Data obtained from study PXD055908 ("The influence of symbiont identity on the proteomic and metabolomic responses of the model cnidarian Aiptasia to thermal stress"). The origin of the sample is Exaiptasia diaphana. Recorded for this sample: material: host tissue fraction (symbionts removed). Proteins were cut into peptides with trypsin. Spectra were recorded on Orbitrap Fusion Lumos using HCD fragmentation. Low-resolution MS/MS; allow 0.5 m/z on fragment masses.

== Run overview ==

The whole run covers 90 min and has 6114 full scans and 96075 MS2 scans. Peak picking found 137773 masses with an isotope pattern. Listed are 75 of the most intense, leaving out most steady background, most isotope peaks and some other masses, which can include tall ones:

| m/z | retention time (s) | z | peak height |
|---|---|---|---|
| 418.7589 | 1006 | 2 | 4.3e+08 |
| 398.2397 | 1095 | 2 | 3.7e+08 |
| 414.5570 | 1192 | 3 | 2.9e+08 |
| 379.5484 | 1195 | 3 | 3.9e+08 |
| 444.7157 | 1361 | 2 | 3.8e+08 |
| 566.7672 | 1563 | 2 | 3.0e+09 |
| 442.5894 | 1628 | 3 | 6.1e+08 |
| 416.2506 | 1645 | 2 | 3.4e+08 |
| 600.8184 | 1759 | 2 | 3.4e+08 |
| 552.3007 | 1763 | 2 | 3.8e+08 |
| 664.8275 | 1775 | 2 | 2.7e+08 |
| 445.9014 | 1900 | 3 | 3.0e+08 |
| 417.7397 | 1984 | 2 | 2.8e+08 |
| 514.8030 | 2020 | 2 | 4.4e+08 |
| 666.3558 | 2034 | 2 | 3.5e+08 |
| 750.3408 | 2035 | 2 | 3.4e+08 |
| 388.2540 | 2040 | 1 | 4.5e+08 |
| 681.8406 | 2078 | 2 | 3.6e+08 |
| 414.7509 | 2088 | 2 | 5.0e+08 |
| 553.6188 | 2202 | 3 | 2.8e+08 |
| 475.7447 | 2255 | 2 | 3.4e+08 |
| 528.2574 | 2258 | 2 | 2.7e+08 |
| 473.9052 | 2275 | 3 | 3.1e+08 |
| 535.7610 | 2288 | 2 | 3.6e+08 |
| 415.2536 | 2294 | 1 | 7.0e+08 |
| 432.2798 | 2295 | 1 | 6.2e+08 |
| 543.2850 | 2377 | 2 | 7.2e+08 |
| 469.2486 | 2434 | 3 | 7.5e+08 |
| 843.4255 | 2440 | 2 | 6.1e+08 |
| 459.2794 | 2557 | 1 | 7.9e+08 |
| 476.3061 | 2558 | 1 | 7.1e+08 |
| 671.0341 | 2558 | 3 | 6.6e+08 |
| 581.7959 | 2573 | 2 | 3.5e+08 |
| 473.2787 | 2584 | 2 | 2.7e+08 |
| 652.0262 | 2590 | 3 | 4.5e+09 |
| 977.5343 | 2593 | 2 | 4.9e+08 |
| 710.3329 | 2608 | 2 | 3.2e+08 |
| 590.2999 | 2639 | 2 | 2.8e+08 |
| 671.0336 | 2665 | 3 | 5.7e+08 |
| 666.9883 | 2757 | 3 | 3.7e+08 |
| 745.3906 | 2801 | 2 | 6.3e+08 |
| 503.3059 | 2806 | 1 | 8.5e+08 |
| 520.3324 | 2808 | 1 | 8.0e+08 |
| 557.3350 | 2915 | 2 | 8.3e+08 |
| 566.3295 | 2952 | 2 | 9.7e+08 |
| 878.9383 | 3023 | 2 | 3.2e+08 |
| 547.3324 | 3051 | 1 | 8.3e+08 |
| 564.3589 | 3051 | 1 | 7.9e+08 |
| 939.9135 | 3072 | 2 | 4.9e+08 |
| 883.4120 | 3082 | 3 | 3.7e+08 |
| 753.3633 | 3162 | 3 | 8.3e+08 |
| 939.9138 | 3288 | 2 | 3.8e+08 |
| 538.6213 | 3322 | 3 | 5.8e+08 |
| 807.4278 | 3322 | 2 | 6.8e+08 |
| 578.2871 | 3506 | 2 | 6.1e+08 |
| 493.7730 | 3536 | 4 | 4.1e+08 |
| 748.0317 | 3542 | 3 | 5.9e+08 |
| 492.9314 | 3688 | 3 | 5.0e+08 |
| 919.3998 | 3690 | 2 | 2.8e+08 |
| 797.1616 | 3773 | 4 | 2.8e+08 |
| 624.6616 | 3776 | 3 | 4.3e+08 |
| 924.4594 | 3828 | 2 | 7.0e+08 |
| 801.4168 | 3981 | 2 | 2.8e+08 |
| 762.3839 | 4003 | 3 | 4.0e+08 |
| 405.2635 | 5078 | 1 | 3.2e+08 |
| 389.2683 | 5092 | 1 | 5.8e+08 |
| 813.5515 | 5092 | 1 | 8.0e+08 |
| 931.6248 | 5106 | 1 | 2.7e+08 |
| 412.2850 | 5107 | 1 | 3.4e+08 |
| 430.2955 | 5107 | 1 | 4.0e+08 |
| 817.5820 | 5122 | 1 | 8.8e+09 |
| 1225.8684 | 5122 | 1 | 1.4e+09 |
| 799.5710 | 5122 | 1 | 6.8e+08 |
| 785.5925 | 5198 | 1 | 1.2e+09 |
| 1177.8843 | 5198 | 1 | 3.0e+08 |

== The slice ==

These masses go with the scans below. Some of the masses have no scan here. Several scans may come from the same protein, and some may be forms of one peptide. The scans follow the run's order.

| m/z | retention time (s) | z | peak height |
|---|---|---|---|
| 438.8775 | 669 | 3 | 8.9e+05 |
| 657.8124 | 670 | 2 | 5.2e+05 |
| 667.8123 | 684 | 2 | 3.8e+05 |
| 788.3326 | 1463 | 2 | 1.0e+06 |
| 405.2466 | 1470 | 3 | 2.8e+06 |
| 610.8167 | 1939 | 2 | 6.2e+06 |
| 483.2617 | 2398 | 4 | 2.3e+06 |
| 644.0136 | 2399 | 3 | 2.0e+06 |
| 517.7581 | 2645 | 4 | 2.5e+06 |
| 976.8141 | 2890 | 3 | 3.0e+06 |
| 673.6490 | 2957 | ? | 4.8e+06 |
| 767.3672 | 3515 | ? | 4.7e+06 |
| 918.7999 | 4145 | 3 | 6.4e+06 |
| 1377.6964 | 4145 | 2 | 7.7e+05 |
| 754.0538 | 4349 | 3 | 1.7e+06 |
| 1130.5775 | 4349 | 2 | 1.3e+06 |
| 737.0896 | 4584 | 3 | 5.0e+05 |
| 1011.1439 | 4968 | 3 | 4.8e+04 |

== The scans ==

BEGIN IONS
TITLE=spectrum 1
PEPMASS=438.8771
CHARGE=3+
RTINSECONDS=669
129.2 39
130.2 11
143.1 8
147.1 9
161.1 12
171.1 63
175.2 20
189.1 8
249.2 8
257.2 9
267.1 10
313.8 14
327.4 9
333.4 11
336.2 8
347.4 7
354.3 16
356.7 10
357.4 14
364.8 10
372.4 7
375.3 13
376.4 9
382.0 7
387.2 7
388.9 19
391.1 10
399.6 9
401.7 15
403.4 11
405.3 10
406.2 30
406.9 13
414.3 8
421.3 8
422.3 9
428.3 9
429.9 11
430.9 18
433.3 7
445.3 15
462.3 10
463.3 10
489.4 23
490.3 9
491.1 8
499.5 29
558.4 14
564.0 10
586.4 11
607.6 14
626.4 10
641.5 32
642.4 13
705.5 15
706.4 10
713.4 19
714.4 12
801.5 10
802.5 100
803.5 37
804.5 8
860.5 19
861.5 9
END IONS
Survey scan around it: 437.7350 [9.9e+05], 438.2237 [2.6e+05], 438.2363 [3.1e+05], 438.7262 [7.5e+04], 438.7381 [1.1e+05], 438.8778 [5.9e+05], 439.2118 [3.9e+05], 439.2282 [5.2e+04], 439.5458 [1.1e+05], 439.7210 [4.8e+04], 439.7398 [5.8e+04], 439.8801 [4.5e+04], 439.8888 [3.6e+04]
Labelled peaks: y1 +R (175.2), y3 +TV (375.3), y4 +N (489.4), y5 +H (626.4), y5 2+ (313.8), y6 +S (713.4), y7 +F (860.5), y7 2+ (430.9), y8 2+ +H (499.5), y9 2+ +E (564.0), y10 2+ +S (607.6), b2 +TS (189.1), b2-H2O (171.1), b6-H2O 2+ (336.2), y6 2+ or y3-H2O (357.4), y4 13C (490.3), y6 13C (714.4), y7 13C (861.5)
Proposed peptide: TSEHFSHNTVR
Assignment confidence: 99%
Other candidates: none in contention

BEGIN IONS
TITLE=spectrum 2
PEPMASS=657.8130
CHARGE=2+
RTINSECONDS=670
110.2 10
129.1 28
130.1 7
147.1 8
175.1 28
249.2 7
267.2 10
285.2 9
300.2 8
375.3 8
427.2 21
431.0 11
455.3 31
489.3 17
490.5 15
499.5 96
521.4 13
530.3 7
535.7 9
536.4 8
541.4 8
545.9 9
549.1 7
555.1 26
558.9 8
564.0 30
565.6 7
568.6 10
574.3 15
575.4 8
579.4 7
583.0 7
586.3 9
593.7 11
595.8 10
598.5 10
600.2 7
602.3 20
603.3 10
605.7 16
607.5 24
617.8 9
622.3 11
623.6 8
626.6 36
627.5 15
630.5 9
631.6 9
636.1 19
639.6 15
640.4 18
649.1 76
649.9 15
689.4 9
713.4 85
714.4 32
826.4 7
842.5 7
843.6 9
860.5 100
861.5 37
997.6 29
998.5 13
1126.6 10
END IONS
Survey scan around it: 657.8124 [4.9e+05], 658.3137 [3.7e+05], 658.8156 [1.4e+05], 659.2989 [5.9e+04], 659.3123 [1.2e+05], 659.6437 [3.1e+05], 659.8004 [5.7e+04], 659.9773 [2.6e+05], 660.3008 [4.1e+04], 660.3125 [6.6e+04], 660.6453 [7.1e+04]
The same neutral mass as scan 1, in a different charge state and at about the same time. The peaks in common include that scan's y4, y5, y6, y7, y7 2+, y8 2+, y9 2+ and y10 2+.
Labelled peaks: y1 +R (175.1), y3 +TV (375.3), y4 +N (489.3), y5 +H (626.6), y6 +S (713.4), y7 +F (860.5), y7 2+ (431.0), y8 +H (997.6), y8 2+ (499.5), y9 +E (1126.6), y9 2+ (564.0), y10 2+ +S (607.5), b4 (455.3), b5 +F (602.3), b6 +S (689.4), b7 +H (826.4), b9 2+ +NT (521.4), y7-H2O (842.5), b3-H2O (300.2), a4 (427.2), a5 (574.3), precursor-H2O 2+ (649.1), immonium H (110.2), b5 13C (603.3), y5 13C (627.5), y6 13C (714.4), y7 13C (861.5), y8 13C (998.5)
Proposed peptide: TSEHFSHNTVR
Assignment confidence: 99%
Other candidates: none in contention

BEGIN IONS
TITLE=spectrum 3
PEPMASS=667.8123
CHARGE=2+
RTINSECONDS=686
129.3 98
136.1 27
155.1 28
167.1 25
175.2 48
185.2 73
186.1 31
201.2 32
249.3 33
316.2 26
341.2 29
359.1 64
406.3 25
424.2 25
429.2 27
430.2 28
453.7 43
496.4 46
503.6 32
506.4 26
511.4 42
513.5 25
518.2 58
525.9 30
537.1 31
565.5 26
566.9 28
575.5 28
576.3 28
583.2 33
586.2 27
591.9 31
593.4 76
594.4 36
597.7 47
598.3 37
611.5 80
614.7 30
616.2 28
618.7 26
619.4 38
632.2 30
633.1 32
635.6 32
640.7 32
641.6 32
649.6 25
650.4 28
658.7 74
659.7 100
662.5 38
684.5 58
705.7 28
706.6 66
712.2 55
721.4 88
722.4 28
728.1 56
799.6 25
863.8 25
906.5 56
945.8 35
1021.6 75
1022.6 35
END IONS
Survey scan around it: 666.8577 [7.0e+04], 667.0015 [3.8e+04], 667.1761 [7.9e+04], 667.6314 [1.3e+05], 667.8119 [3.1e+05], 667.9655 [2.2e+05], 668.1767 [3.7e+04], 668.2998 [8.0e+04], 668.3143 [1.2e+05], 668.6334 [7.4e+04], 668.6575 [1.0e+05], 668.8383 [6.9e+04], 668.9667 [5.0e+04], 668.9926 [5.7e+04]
Labelled peaks: y1 +R (175.2), y4 +TTE (506.4), y5 +S (593.4), y6 +Q (721.4), y8 +GK (906.5), y8 2+ (453.7), y9 +D (1021.6), y9 2+ (511.4), y11 2+ +AE (611.5), b2 +[Acetyl]-AA (185.2), b4 +ED (429.2), y10-H2O 2+ (566.9), b2-H2O (167.1), precursor-H2O 2+ (658.7), y5 13C (594.4), y6 13C (722.4), y9 13C (1022.6)
Proposed peptide: [Acetyl]-AAEDGKQSTTER
Assignment confidence: 99%
Other candidates: none in contention

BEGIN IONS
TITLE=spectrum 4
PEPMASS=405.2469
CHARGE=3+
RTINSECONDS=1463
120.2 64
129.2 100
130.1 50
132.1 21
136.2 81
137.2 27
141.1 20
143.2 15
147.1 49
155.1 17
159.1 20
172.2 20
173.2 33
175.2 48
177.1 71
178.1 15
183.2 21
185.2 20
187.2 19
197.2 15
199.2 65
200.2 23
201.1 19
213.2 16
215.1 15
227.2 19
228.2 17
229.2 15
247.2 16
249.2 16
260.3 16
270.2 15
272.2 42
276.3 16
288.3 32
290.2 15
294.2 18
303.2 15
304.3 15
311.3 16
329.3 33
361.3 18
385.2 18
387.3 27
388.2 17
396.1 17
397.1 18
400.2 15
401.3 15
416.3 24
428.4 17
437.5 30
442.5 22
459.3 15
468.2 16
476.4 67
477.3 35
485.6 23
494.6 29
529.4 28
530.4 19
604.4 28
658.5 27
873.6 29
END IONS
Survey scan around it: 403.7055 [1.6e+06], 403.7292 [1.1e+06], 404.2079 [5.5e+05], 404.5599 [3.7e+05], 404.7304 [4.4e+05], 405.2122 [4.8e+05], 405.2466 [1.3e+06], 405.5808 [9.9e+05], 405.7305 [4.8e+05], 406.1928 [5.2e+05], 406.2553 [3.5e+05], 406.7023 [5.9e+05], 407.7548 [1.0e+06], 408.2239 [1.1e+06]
Labelled peaks: y1 +K (147.1), y2 +R (303.2), y3 +L (416.3), y4 +L (529.4), y5 +E (658.5), y8 +GGT (873.6), y8 2+ (437.5), y9 2+ +N (494.6), b2 +II (227.2), y1-H2O (129.2), a2 (199.2)
Proposed peptide: IINGGTELLRK
Assignment confidence: 99%
Other candidates: none in contention

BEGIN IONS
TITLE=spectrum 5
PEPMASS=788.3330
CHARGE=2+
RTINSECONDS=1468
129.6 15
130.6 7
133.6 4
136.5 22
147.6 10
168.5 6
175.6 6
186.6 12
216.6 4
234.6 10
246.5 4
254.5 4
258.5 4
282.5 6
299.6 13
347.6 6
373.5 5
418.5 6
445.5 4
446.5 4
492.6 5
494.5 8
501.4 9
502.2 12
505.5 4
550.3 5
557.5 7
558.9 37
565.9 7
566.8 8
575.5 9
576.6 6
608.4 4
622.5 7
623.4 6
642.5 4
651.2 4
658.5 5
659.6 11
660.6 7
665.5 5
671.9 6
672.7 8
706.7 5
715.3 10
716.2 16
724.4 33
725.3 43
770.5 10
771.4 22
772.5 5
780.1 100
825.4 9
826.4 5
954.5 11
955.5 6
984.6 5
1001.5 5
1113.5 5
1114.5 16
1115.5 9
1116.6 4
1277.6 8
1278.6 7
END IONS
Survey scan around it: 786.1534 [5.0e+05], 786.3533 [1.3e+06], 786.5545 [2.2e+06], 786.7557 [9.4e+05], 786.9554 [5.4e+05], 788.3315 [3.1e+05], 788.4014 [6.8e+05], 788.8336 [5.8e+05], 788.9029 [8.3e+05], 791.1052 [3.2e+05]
Labelled peaks: y5 (505.5), y6 +C[Carbamidomethyl] (665.5), y7 +C[Carbamidomethyl] (825.4), y8 +E (954.5), y9 +C[Carbamidomethyl] (1114.5), y10 +Y (1277.6), y12 2+ +GI (724.4), b5 (622.5), y7 13C (826.4), y8 13C (955.5), y9 13C (1115.5), y10 13C (1278.6)
Proposed peptide: QGIYC[Carbamidomethyl]EC[Carbamidomethyl]C[Carbamidomethyl]SATVK
Assignment confidence: 99%
Other candidates: none in contention

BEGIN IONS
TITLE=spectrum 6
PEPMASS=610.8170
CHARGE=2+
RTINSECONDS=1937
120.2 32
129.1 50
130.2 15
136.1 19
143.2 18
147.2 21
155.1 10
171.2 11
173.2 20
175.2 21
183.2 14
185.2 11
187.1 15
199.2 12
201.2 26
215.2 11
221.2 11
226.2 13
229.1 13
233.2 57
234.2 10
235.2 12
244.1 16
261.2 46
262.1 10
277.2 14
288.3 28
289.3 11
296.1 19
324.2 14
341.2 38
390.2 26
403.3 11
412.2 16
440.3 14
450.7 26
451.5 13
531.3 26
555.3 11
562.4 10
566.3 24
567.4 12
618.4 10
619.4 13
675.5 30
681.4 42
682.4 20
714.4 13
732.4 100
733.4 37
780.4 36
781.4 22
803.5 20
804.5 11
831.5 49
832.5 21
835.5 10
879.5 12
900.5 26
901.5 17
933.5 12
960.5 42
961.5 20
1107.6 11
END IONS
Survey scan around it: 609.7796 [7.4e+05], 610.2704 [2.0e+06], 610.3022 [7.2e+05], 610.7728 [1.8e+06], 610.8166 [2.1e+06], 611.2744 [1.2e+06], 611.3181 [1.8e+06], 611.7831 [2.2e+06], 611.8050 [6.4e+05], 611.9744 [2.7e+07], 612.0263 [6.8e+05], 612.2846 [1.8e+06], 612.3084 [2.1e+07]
Labelled peaks: y1 +R (175.2), y5 (531.3), y6 +S (618.4), y7 +G (675.5), y8 +G (732.4), y9 +V (831.5), y10 +E (960.5), y11 +F (1107.6), b2 +LF (261.2), b3 +E (390.2), y8-H2O (714.4), a2 (233.2), immonium F (120.2), y8 13C (733.4), y9 13C (832.5), y10 13C (961.5)
Proposed peptide: LFEVGGSPASTR
Assignment confidence: 99%
Other candidates: none in contention

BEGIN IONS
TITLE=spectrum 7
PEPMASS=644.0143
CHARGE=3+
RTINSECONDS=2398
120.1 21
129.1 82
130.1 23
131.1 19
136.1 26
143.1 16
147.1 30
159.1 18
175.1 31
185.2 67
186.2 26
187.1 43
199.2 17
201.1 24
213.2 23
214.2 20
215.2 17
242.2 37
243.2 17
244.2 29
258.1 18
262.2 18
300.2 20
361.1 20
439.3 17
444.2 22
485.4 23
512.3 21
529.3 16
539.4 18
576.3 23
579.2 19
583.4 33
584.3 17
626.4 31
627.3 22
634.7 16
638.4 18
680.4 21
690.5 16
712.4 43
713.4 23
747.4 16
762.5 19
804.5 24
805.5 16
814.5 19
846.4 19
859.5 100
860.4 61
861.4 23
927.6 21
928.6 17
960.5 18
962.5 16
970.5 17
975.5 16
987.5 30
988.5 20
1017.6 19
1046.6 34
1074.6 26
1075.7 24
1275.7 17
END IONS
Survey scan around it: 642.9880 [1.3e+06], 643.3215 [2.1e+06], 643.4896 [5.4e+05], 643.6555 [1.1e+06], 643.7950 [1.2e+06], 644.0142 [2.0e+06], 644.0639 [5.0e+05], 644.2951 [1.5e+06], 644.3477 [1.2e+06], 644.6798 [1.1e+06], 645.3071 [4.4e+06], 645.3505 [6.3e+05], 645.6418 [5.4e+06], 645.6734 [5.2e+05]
Labelled peaks: y1 +K (147.1), y3 +YE (439.3), y4 +H (576.3), y6 +DL (804.5), y8 +GV (960.5), y9 +N (1074.6), y15 2+ (859.5), b2 +LV (213.2), b3 +S (300.2), b9 (970.5), y1-H2O (129.1), a2 (185.2), immonium Y (136.1), y6 13C (805.5)
Proposed peptide: LVSDKITVNGVDLHYEK
Assignment confidence: 99%
Other candidates: none in contention

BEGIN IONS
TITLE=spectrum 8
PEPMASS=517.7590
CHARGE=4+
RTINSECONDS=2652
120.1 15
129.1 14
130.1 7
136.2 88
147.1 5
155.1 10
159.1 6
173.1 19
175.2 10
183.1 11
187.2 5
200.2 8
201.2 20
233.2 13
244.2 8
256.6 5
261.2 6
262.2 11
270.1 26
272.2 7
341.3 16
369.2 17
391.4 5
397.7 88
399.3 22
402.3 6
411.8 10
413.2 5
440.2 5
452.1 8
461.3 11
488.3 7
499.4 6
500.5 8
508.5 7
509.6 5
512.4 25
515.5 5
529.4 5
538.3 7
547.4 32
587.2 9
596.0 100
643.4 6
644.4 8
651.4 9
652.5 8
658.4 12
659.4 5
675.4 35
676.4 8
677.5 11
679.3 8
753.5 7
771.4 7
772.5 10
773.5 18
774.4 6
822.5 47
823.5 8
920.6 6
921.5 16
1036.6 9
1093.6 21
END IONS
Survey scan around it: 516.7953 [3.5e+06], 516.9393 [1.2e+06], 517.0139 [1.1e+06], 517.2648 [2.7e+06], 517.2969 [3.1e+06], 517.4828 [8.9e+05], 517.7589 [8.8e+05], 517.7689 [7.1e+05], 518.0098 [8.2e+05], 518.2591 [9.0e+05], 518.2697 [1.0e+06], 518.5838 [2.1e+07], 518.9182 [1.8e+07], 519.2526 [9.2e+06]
Labelled peaks: none
Proposed peptide: not identified

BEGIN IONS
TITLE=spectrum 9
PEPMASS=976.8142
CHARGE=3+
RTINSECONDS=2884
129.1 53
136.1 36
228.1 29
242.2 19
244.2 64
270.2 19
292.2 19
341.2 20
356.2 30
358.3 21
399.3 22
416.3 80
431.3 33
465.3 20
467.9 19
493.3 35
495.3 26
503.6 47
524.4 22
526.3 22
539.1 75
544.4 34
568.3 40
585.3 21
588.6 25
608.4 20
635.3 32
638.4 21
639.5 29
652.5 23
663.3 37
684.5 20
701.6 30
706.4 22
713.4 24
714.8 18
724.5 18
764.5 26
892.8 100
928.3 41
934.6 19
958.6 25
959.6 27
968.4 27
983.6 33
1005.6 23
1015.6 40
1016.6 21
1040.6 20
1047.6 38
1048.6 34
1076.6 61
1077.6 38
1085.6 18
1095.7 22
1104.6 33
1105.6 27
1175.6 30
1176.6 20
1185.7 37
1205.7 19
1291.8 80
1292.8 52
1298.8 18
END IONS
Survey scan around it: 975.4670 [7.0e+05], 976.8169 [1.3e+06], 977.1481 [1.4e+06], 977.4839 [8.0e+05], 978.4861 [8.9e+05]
Labelled peaks: y4 (495.3), y5 +I (608.4), y7 +GV (764.5), y10 +PGE (1047.6), y10 2+ (524.4), y11 +G (1104.6), y12 +T (1205.7), b8 (934.6), b8 2+ (467.9), b9 +A (1005.6), b9 2+ (503.6), b10 +A (1076.6), b10 2+ (539.1), b11 +V (1175.6), b11 2+ (588.6), b12 2+ +Q (652.5), y1-H2O (129.1), immonium Y (136.1), b10 13C (1077.6), y11 13C (1105.6), b11 13C (1176.6)
Proposed peptide: VTYKPSEEAAVQVAYSTGPGEGVIM[Oxidation]SNK
Assignment confidence: 90%
Other candidates: none in contention

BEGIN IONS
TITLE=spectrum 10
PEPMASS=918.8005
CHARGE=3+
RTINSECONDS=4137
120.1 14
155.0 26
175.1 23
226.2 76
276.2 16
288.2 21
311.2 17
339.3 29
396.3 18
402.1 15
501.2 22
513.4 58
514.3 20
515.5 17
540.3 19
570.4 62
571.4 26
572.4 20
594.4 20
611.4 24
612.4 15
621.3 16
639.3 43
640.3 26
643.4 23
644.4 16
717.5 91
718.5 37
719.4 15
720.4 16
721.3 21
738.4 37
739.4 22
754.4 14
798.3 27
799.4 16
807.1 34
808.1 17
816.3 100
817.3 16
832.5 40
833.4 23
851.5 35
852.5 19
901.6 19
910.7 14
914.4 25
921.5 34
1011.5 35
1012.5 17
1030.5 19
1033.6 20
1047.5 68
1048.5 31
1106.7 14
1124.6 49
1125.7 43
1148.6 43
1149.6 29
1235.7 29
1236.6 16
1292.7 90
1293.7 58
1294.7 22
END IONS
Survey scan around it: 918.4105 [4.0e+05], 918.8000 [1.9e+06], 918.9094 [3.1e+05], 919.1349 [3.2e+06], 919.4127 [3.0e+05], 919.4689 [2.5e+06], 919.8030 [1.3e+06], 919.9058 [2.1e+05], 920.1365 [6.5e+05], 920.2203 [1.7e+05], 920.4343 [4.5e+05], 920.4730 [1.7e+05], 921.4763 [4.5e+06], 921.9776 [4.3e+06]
Labelled peaks: y1 +R (175.1), y2 +L (288.2), y4 +PQ (513.4), y5 +G (570.4), y6 +F (717.5), y7 +D (832.5), y9 +QS (1047.5), y10 +T (1148.6), y11 +S (1235.7), y12 +G (1292.7), y16 2+ (816.3), b6 (540.3), b7 +V (639.3), b8 +V (738.4), b9 +L (851.5), b10 +C[Carbamidomethyl] (1011.5), b11 +I (1124.6), y9-NH3 (1030.5), b7-H2O (621.3), b8-H2O (720.4), b8-NH3 (721.3), b11-H2O (1106.7), b12 2+ or a7 (611.4), immonium F (120.1), y4 13C (514.3), y5 13C (571.4), y6 13C (718.5), b8 13C (739.4), y7 13C (833.4), b9 13C (852.5), b10 13C (1012.5), y9 13C (1048.5), b11 13C (1125.7), y10 13C (1149.6), y11 13C (1236.6), y12 13C (1293.7)
Proposed peptide: AGEGPQVVLC[Carbamidomethyl]IPGALGSTQSDFGPQLR
Assignment confidence: 99%
Other candidates: none in contention

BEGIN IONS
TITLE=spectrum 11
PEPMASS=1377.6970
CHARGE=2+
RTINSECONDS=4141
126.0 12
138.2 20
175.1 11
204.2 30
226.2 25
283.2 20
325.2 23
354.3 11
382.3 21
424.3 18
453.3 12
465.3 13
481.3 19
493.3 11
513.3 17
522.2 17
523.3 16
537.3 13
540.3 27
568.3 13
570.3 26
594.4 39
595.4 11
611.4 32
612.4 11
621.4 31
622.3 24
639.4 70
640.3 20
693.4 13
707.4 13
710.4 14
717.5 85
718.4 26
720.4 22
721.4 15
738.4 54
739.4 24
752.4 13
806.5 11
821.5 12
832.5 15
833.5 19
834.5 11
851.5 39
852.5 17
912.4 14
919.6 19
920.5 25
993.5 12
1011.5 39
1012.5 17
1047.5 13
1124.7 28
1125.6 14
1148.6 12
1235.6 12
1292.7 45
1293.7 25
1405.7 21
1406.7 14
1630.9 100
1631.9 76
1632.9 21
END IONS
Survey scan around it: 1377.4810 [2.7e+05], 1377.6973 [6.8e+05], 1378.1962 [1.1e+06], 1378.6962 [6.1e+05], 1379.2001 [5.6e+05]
Same neutral mass as scan 10, in a different charge state and at about the same time. The peaks in common include that scan's y4, y5, y6, y7, y9, y10, y11 and y12.
Labelled peaks: y1 +R (175.1), y4 +PQL (513.3), y5 +G (570.3), y6 +F (717.5), y7 +D (832.5), y8 +S (919.6), y9 +Q (1047.5), y10 +T (1148.6), y11 +S (1235.6), y12 +G (1292.7), y13 +L (1405.7), y16 +PGA (1630.9), b6 (540.3), b7 +V (639.4), b8 +V (738.4), b9 +L (851.5), b10 +C[Carbamidomethyl] (1011.5), b11 +I (1124.7), b6-H2O (522.2), b7-H2O (621.4), b8-H2O (720.4), b9-H2O (833.5), b10-H2O (993.5), a7 (611.4), a8 (710.4), b7 13C (640.3), y6 13C (718.4), b8 13C (739.4), b9 13C (852.5), b10 13C (1012.5), b11 13C (1125.6), y12 13C (1293.7), y13 13C (1406.7), y16 13C (1631.9)
Proposed peptide: AGEGPQVVLC[Carbamidomethyl]IPGALGSTQSDFGPQLR
Assignment confidence: 99%
Other candidates: none in contention

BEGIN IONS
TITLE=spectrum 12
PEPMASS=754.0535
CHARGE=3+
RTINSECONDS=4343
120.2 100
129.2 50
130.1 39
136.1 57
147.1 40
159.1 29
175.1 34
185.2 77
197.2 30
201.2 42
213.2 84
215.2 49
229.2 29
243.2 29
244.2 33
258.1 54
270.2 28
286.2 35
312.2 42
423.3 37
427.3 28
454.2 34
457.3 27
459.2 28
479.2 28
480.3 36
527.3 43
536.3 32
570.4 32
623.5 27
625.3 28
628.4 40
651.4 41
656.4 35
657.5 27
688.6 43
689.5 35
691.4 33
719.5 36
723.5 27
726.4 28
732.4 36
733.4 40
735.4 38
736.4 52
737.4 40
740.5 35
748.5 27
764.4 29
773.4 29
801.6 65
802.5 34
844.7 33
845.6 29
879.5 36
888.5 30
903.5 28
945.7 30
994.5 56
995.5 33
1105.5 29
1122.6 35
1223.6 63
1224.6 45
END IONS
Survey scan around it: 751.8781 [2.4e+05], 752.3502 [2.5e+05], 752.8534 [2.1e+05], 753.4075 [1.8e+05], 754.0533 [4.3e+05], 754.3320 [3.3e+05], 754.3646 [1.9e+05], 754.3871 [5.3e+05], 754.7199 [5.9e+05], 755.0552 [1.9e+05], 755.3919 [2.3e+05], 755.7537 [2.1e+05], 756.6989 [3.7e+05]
Labelled peaks: y1 +K (147.1), y3 +FE (423.3), y4 +L (536.3), y5 +D (651.4), y6 +L (764.4), y7 +D (879.5), y8 +D (994.5), y9 +Q (1122.6), y10 +T (1223.6), b2 +LV (213.2), b3 +V (312.2), b7 (740.5), b13 2+ (691.4), y1-H2O (129.2), y9-NH3 (1105.5), b4-H2O (480.3), b7-NH3 (723.5), a2 (185.2), b12-H2O 2+ or b12-NH3 2+ (625.3), precursor-H2O 3+ (748.5), immonium F (120.2), immonium W (159.1), y8 13C (995.5), y10 13C (1224.6)
Proposed peptide: LVVWGANPSITQDDLDLFEK
Assignment confidence: 99%
Other candidates: none in contention

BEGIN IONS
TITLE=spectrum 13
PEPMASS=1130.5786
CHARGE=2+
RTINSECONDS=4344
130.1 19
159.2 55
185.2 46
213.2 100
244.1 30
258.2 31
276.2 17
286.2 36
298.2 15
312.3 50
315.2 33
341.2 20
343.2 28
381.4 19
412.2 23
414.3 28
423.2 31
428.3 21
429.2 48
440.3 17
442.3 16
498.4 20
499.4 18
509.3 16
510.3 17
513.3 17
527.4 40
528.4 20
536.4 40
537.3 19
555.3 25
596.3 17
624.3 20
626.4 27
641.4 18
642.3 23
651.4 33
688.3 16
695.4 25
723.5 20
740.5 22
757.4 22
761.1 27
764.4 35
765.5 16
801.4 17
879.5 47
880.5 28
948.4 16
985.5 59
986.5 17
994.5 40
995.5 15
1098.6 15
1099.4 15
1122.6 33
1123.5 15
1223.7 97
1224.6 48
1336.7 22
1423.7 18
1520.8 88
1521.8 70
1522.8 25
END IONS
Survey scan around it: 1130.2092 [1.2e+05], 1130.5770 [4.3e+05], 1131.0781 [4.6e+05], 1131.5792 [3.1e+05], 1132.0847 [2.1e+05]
The same neutral mass as scan 12, in a different charge state and at about the same time. The peaks in common include scan 12's y3, y4, y5, y6, y7, y8, y9 and y10.
Labelled peaks: y2 +EK (276.2), y3 +F (423.2), y4 +L (536.4), y5 +D (651.4), y6 +L (764.4), y7 +D (879.5), y8 +D (994.5), y9 +Q (1122.6), y10 +T (1223.7), y11 +I (1336.7), y12 +S (1423.7), y13 +P (1520.8), y13 2+ (761.1), b2 +LV (213.2), b3 +V (312.3), b4 +W (498.4), b5 +G (555.3), b6 +A (626.4), b7 +N (740.5), y1-NH3 (130.1), y2-H2O (258.2), b7-NH3 (723.5), a2 (185.2), a5 (527.4), immonium W (159.2), y6 13C (765.5), y7 13C (880.5), y8 13C (995.5), y9 13C (1123.5), y10 13C (1224.6), y13 13C (1521.8)
Proposed peptide: LVVWGANPSITQDDLDLFEK
Assignment confidence: 99%
Other candidates: none in contention

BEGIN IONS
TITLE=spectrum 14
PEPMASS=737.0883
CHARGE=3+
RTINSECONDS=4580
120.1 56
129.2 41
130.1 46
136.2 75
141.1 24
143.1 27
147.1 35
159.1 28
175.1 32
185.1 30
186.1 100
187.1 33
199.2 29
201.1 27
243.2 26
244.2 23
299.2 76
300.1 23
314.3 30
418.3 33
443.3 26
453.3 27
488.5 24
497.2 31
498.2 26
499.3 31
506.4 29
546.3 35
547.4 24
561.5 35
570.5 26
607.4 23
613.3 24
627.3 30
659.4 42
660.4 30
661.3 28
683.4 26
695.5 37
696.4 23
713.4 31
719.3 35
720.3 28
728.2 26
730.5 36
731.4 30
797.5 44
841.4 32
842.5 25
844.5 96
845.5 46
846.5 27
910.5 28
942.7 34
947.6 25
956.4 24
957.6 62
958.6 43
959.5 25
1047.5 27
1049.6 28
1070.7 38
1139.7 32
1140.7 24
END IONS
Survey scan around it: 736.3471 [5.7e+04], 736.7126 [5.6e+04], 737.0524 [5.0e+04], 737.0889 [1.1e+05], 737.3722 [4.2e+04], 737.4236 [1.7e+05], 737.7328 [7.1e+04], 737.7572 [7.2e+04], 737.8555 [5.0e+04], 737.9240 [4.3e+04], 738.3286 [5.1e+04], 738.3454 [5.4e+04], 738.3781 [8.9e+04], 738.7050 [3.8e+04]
Labelled peaks: y1 +K (147.1), y9 (1139.7), y9 2+ (570.5), y10 2+ +I (627.3), y10 3+ (418.3), y11 2+ +I (683.4), b7 (844.5), b8 +I (957.6), b9 +I (1070.7), y1-H2O (129.2), b2-H2O (243.2), immonium F (120.1), b7 13C (845.5), b8 13C (958.6), y9 13C (1140.7)
Proposed peptide: LM[Oxidation]LLQQTIIFVSREAFRK
Assignment confidence: 90%
Other candidates: none in contention

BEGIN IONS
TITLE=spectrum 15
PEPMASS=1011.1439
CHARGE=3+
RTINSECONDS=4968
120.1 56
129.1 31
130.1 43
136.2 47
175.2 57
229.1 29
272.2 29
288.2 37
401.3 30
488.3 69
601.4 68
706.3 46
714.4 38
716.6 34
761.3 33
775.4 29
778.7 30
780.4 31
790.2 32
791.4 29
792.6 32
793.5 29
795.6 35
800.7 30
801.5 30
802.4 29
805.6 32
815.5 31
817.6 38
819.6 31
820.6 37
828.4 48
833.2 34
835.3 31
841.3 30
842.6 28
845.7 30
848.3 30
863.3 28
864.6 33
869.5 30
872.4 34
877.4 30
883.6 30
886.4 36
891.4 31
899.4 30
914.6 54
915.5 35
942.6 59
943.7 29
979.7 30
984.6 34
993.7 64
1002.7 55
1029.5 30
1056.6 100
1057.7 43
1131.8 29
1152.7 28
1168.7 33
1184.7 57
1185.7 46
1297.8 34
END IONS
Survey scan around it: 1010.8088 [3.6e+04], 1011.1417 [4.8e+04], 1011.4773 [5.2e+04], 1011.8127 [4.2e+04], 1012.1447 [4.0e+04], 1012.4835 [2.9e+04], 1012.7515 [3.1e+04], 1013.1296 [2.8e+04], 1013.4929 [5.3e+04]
Labelled peaks: y1 +R (175.2), y2 +I (288.2), y3 +I (401.3), y4 +S (488.3), y5 +L (601.4), y6 +L (714.4), y8 +NN (942.6), y9 +N (1056.6), y10 +Q (1184.7), y11 +L (1297.8), b7-NH3 (848.3), immonium F (120.1), immonium Y (136.2), y8 13C (943.7), y9 13C (1057.7), y10 13C (1185.7)
Proposed peptide: GC[Carbamidomethyl]SYFYSYPATC[Carbamidomethyl]EFLQNNNLLSIIR at M+1
Assignment confidence: 98%
Other candidates: none in contention

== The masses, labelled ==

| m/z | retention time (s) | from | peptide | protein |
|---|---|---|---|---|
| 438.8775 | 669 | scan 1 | TSEHFSHNTVR | Serine/threonine-protein phosphatase (A0A913YGW6) |
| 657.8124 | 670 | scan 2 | TSEHFSHNTVR | Serine/threonine-protein phosphatase (A0A913YGW6) |
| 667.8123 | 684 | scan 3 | [Acetyl]-AAEDGKQSTTER | Serine/threonine-protein phosphatase (A0A913YGW6) |
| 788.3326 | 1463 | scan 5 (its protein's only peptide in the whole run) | QGIYC[Carbamidomethyl]EC[Carbamidomethyl]C[Carbamidomethyl]SATVK | Saposin B-type domain-containing protein (A0A913X8A1) (rests on one peptide) |
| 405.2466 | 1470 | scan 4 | IINGGTELLRK | Serine/threonine-protein phosphatase (A0A913YGW6) |
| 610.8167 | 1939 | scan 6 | LFEVGGSPASTR | Serine/threonine-protein phosphatase (A0A913YGW6) |
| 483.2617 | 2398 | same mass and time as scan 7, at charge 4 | LVSDKITVNGVDLHYEK | AB hydrolase-1 domain-containing protein (A0A913Y7G4) |
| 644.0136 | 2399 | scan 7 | LVSDKITVNGVDLHYEK | AB hydrolase-1 domain-containing protein (A0A913Y7G4) |
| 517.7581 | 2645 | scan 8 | unlabelled | - |
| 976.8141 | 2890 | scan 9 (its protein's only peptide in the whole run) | VTYKPSEEAAVQVAYSTGPGEGVIM[Oxidation]SNK | Translocon-associated protein subunit beta (A0A913XIR3) (rests on one peptide) |
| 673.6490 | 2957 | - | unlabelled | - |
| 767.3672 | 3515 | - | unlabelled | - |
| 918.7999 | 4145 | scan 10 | AGEGPQVVLC[Carbamidomethyl]IPGALGSTQSDFGPQLR | AB hydrolase-1 domain-containing protein (A0A913Y7G4) |
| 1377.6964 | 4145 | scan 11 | AGEGPQVVLC[Carbamidomethyl]IPGALGSTQSDFGPQLR | AB hydrolase-1 domain-containing protein (A0A913Y7G4) |
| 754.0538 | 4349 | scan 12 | LVVWGANPSITQDDLDLFEK | AB hydrolase-1 domain-containing protein (A0A913Y7G4) |
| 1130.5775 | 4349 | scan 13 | LVVWGANPSITQDDLDLFEK | AB hydrolase-1 domain-containing protein (A0A913Y7G4) |
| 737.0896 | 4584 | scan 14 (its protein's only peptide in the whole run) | LM[Oxidation]LLQQTIIFVSREAFRK | Protein RFT1 homolog (A0A913YBW4) (rests on one peptide) |
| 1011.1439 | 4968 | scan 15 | GC[Carbamidomethyl]SYFYSYPATC[Carbamidomethyl]EFLQNNNLLSIIR at M+1 | Serine/threonine-protein phosphatase (A0A913YGW6) |

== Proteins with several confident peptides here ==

- Scans 1, 2, 3, 4, 6 and 15: 5 peptides of Serine/threonine-protein phosphatase (A0A913YGW6). These scans cover residues 2-13, 61-71, 98-109 and 241-276 of its 480 residues.
- Scans 7, 10, 11, 12 and 13: 3 peptides of AB hydrolase-1 domain-containing protein (A0A913Y7G4). These scans cover residues 27-70 and 146-165 of its 279 residues.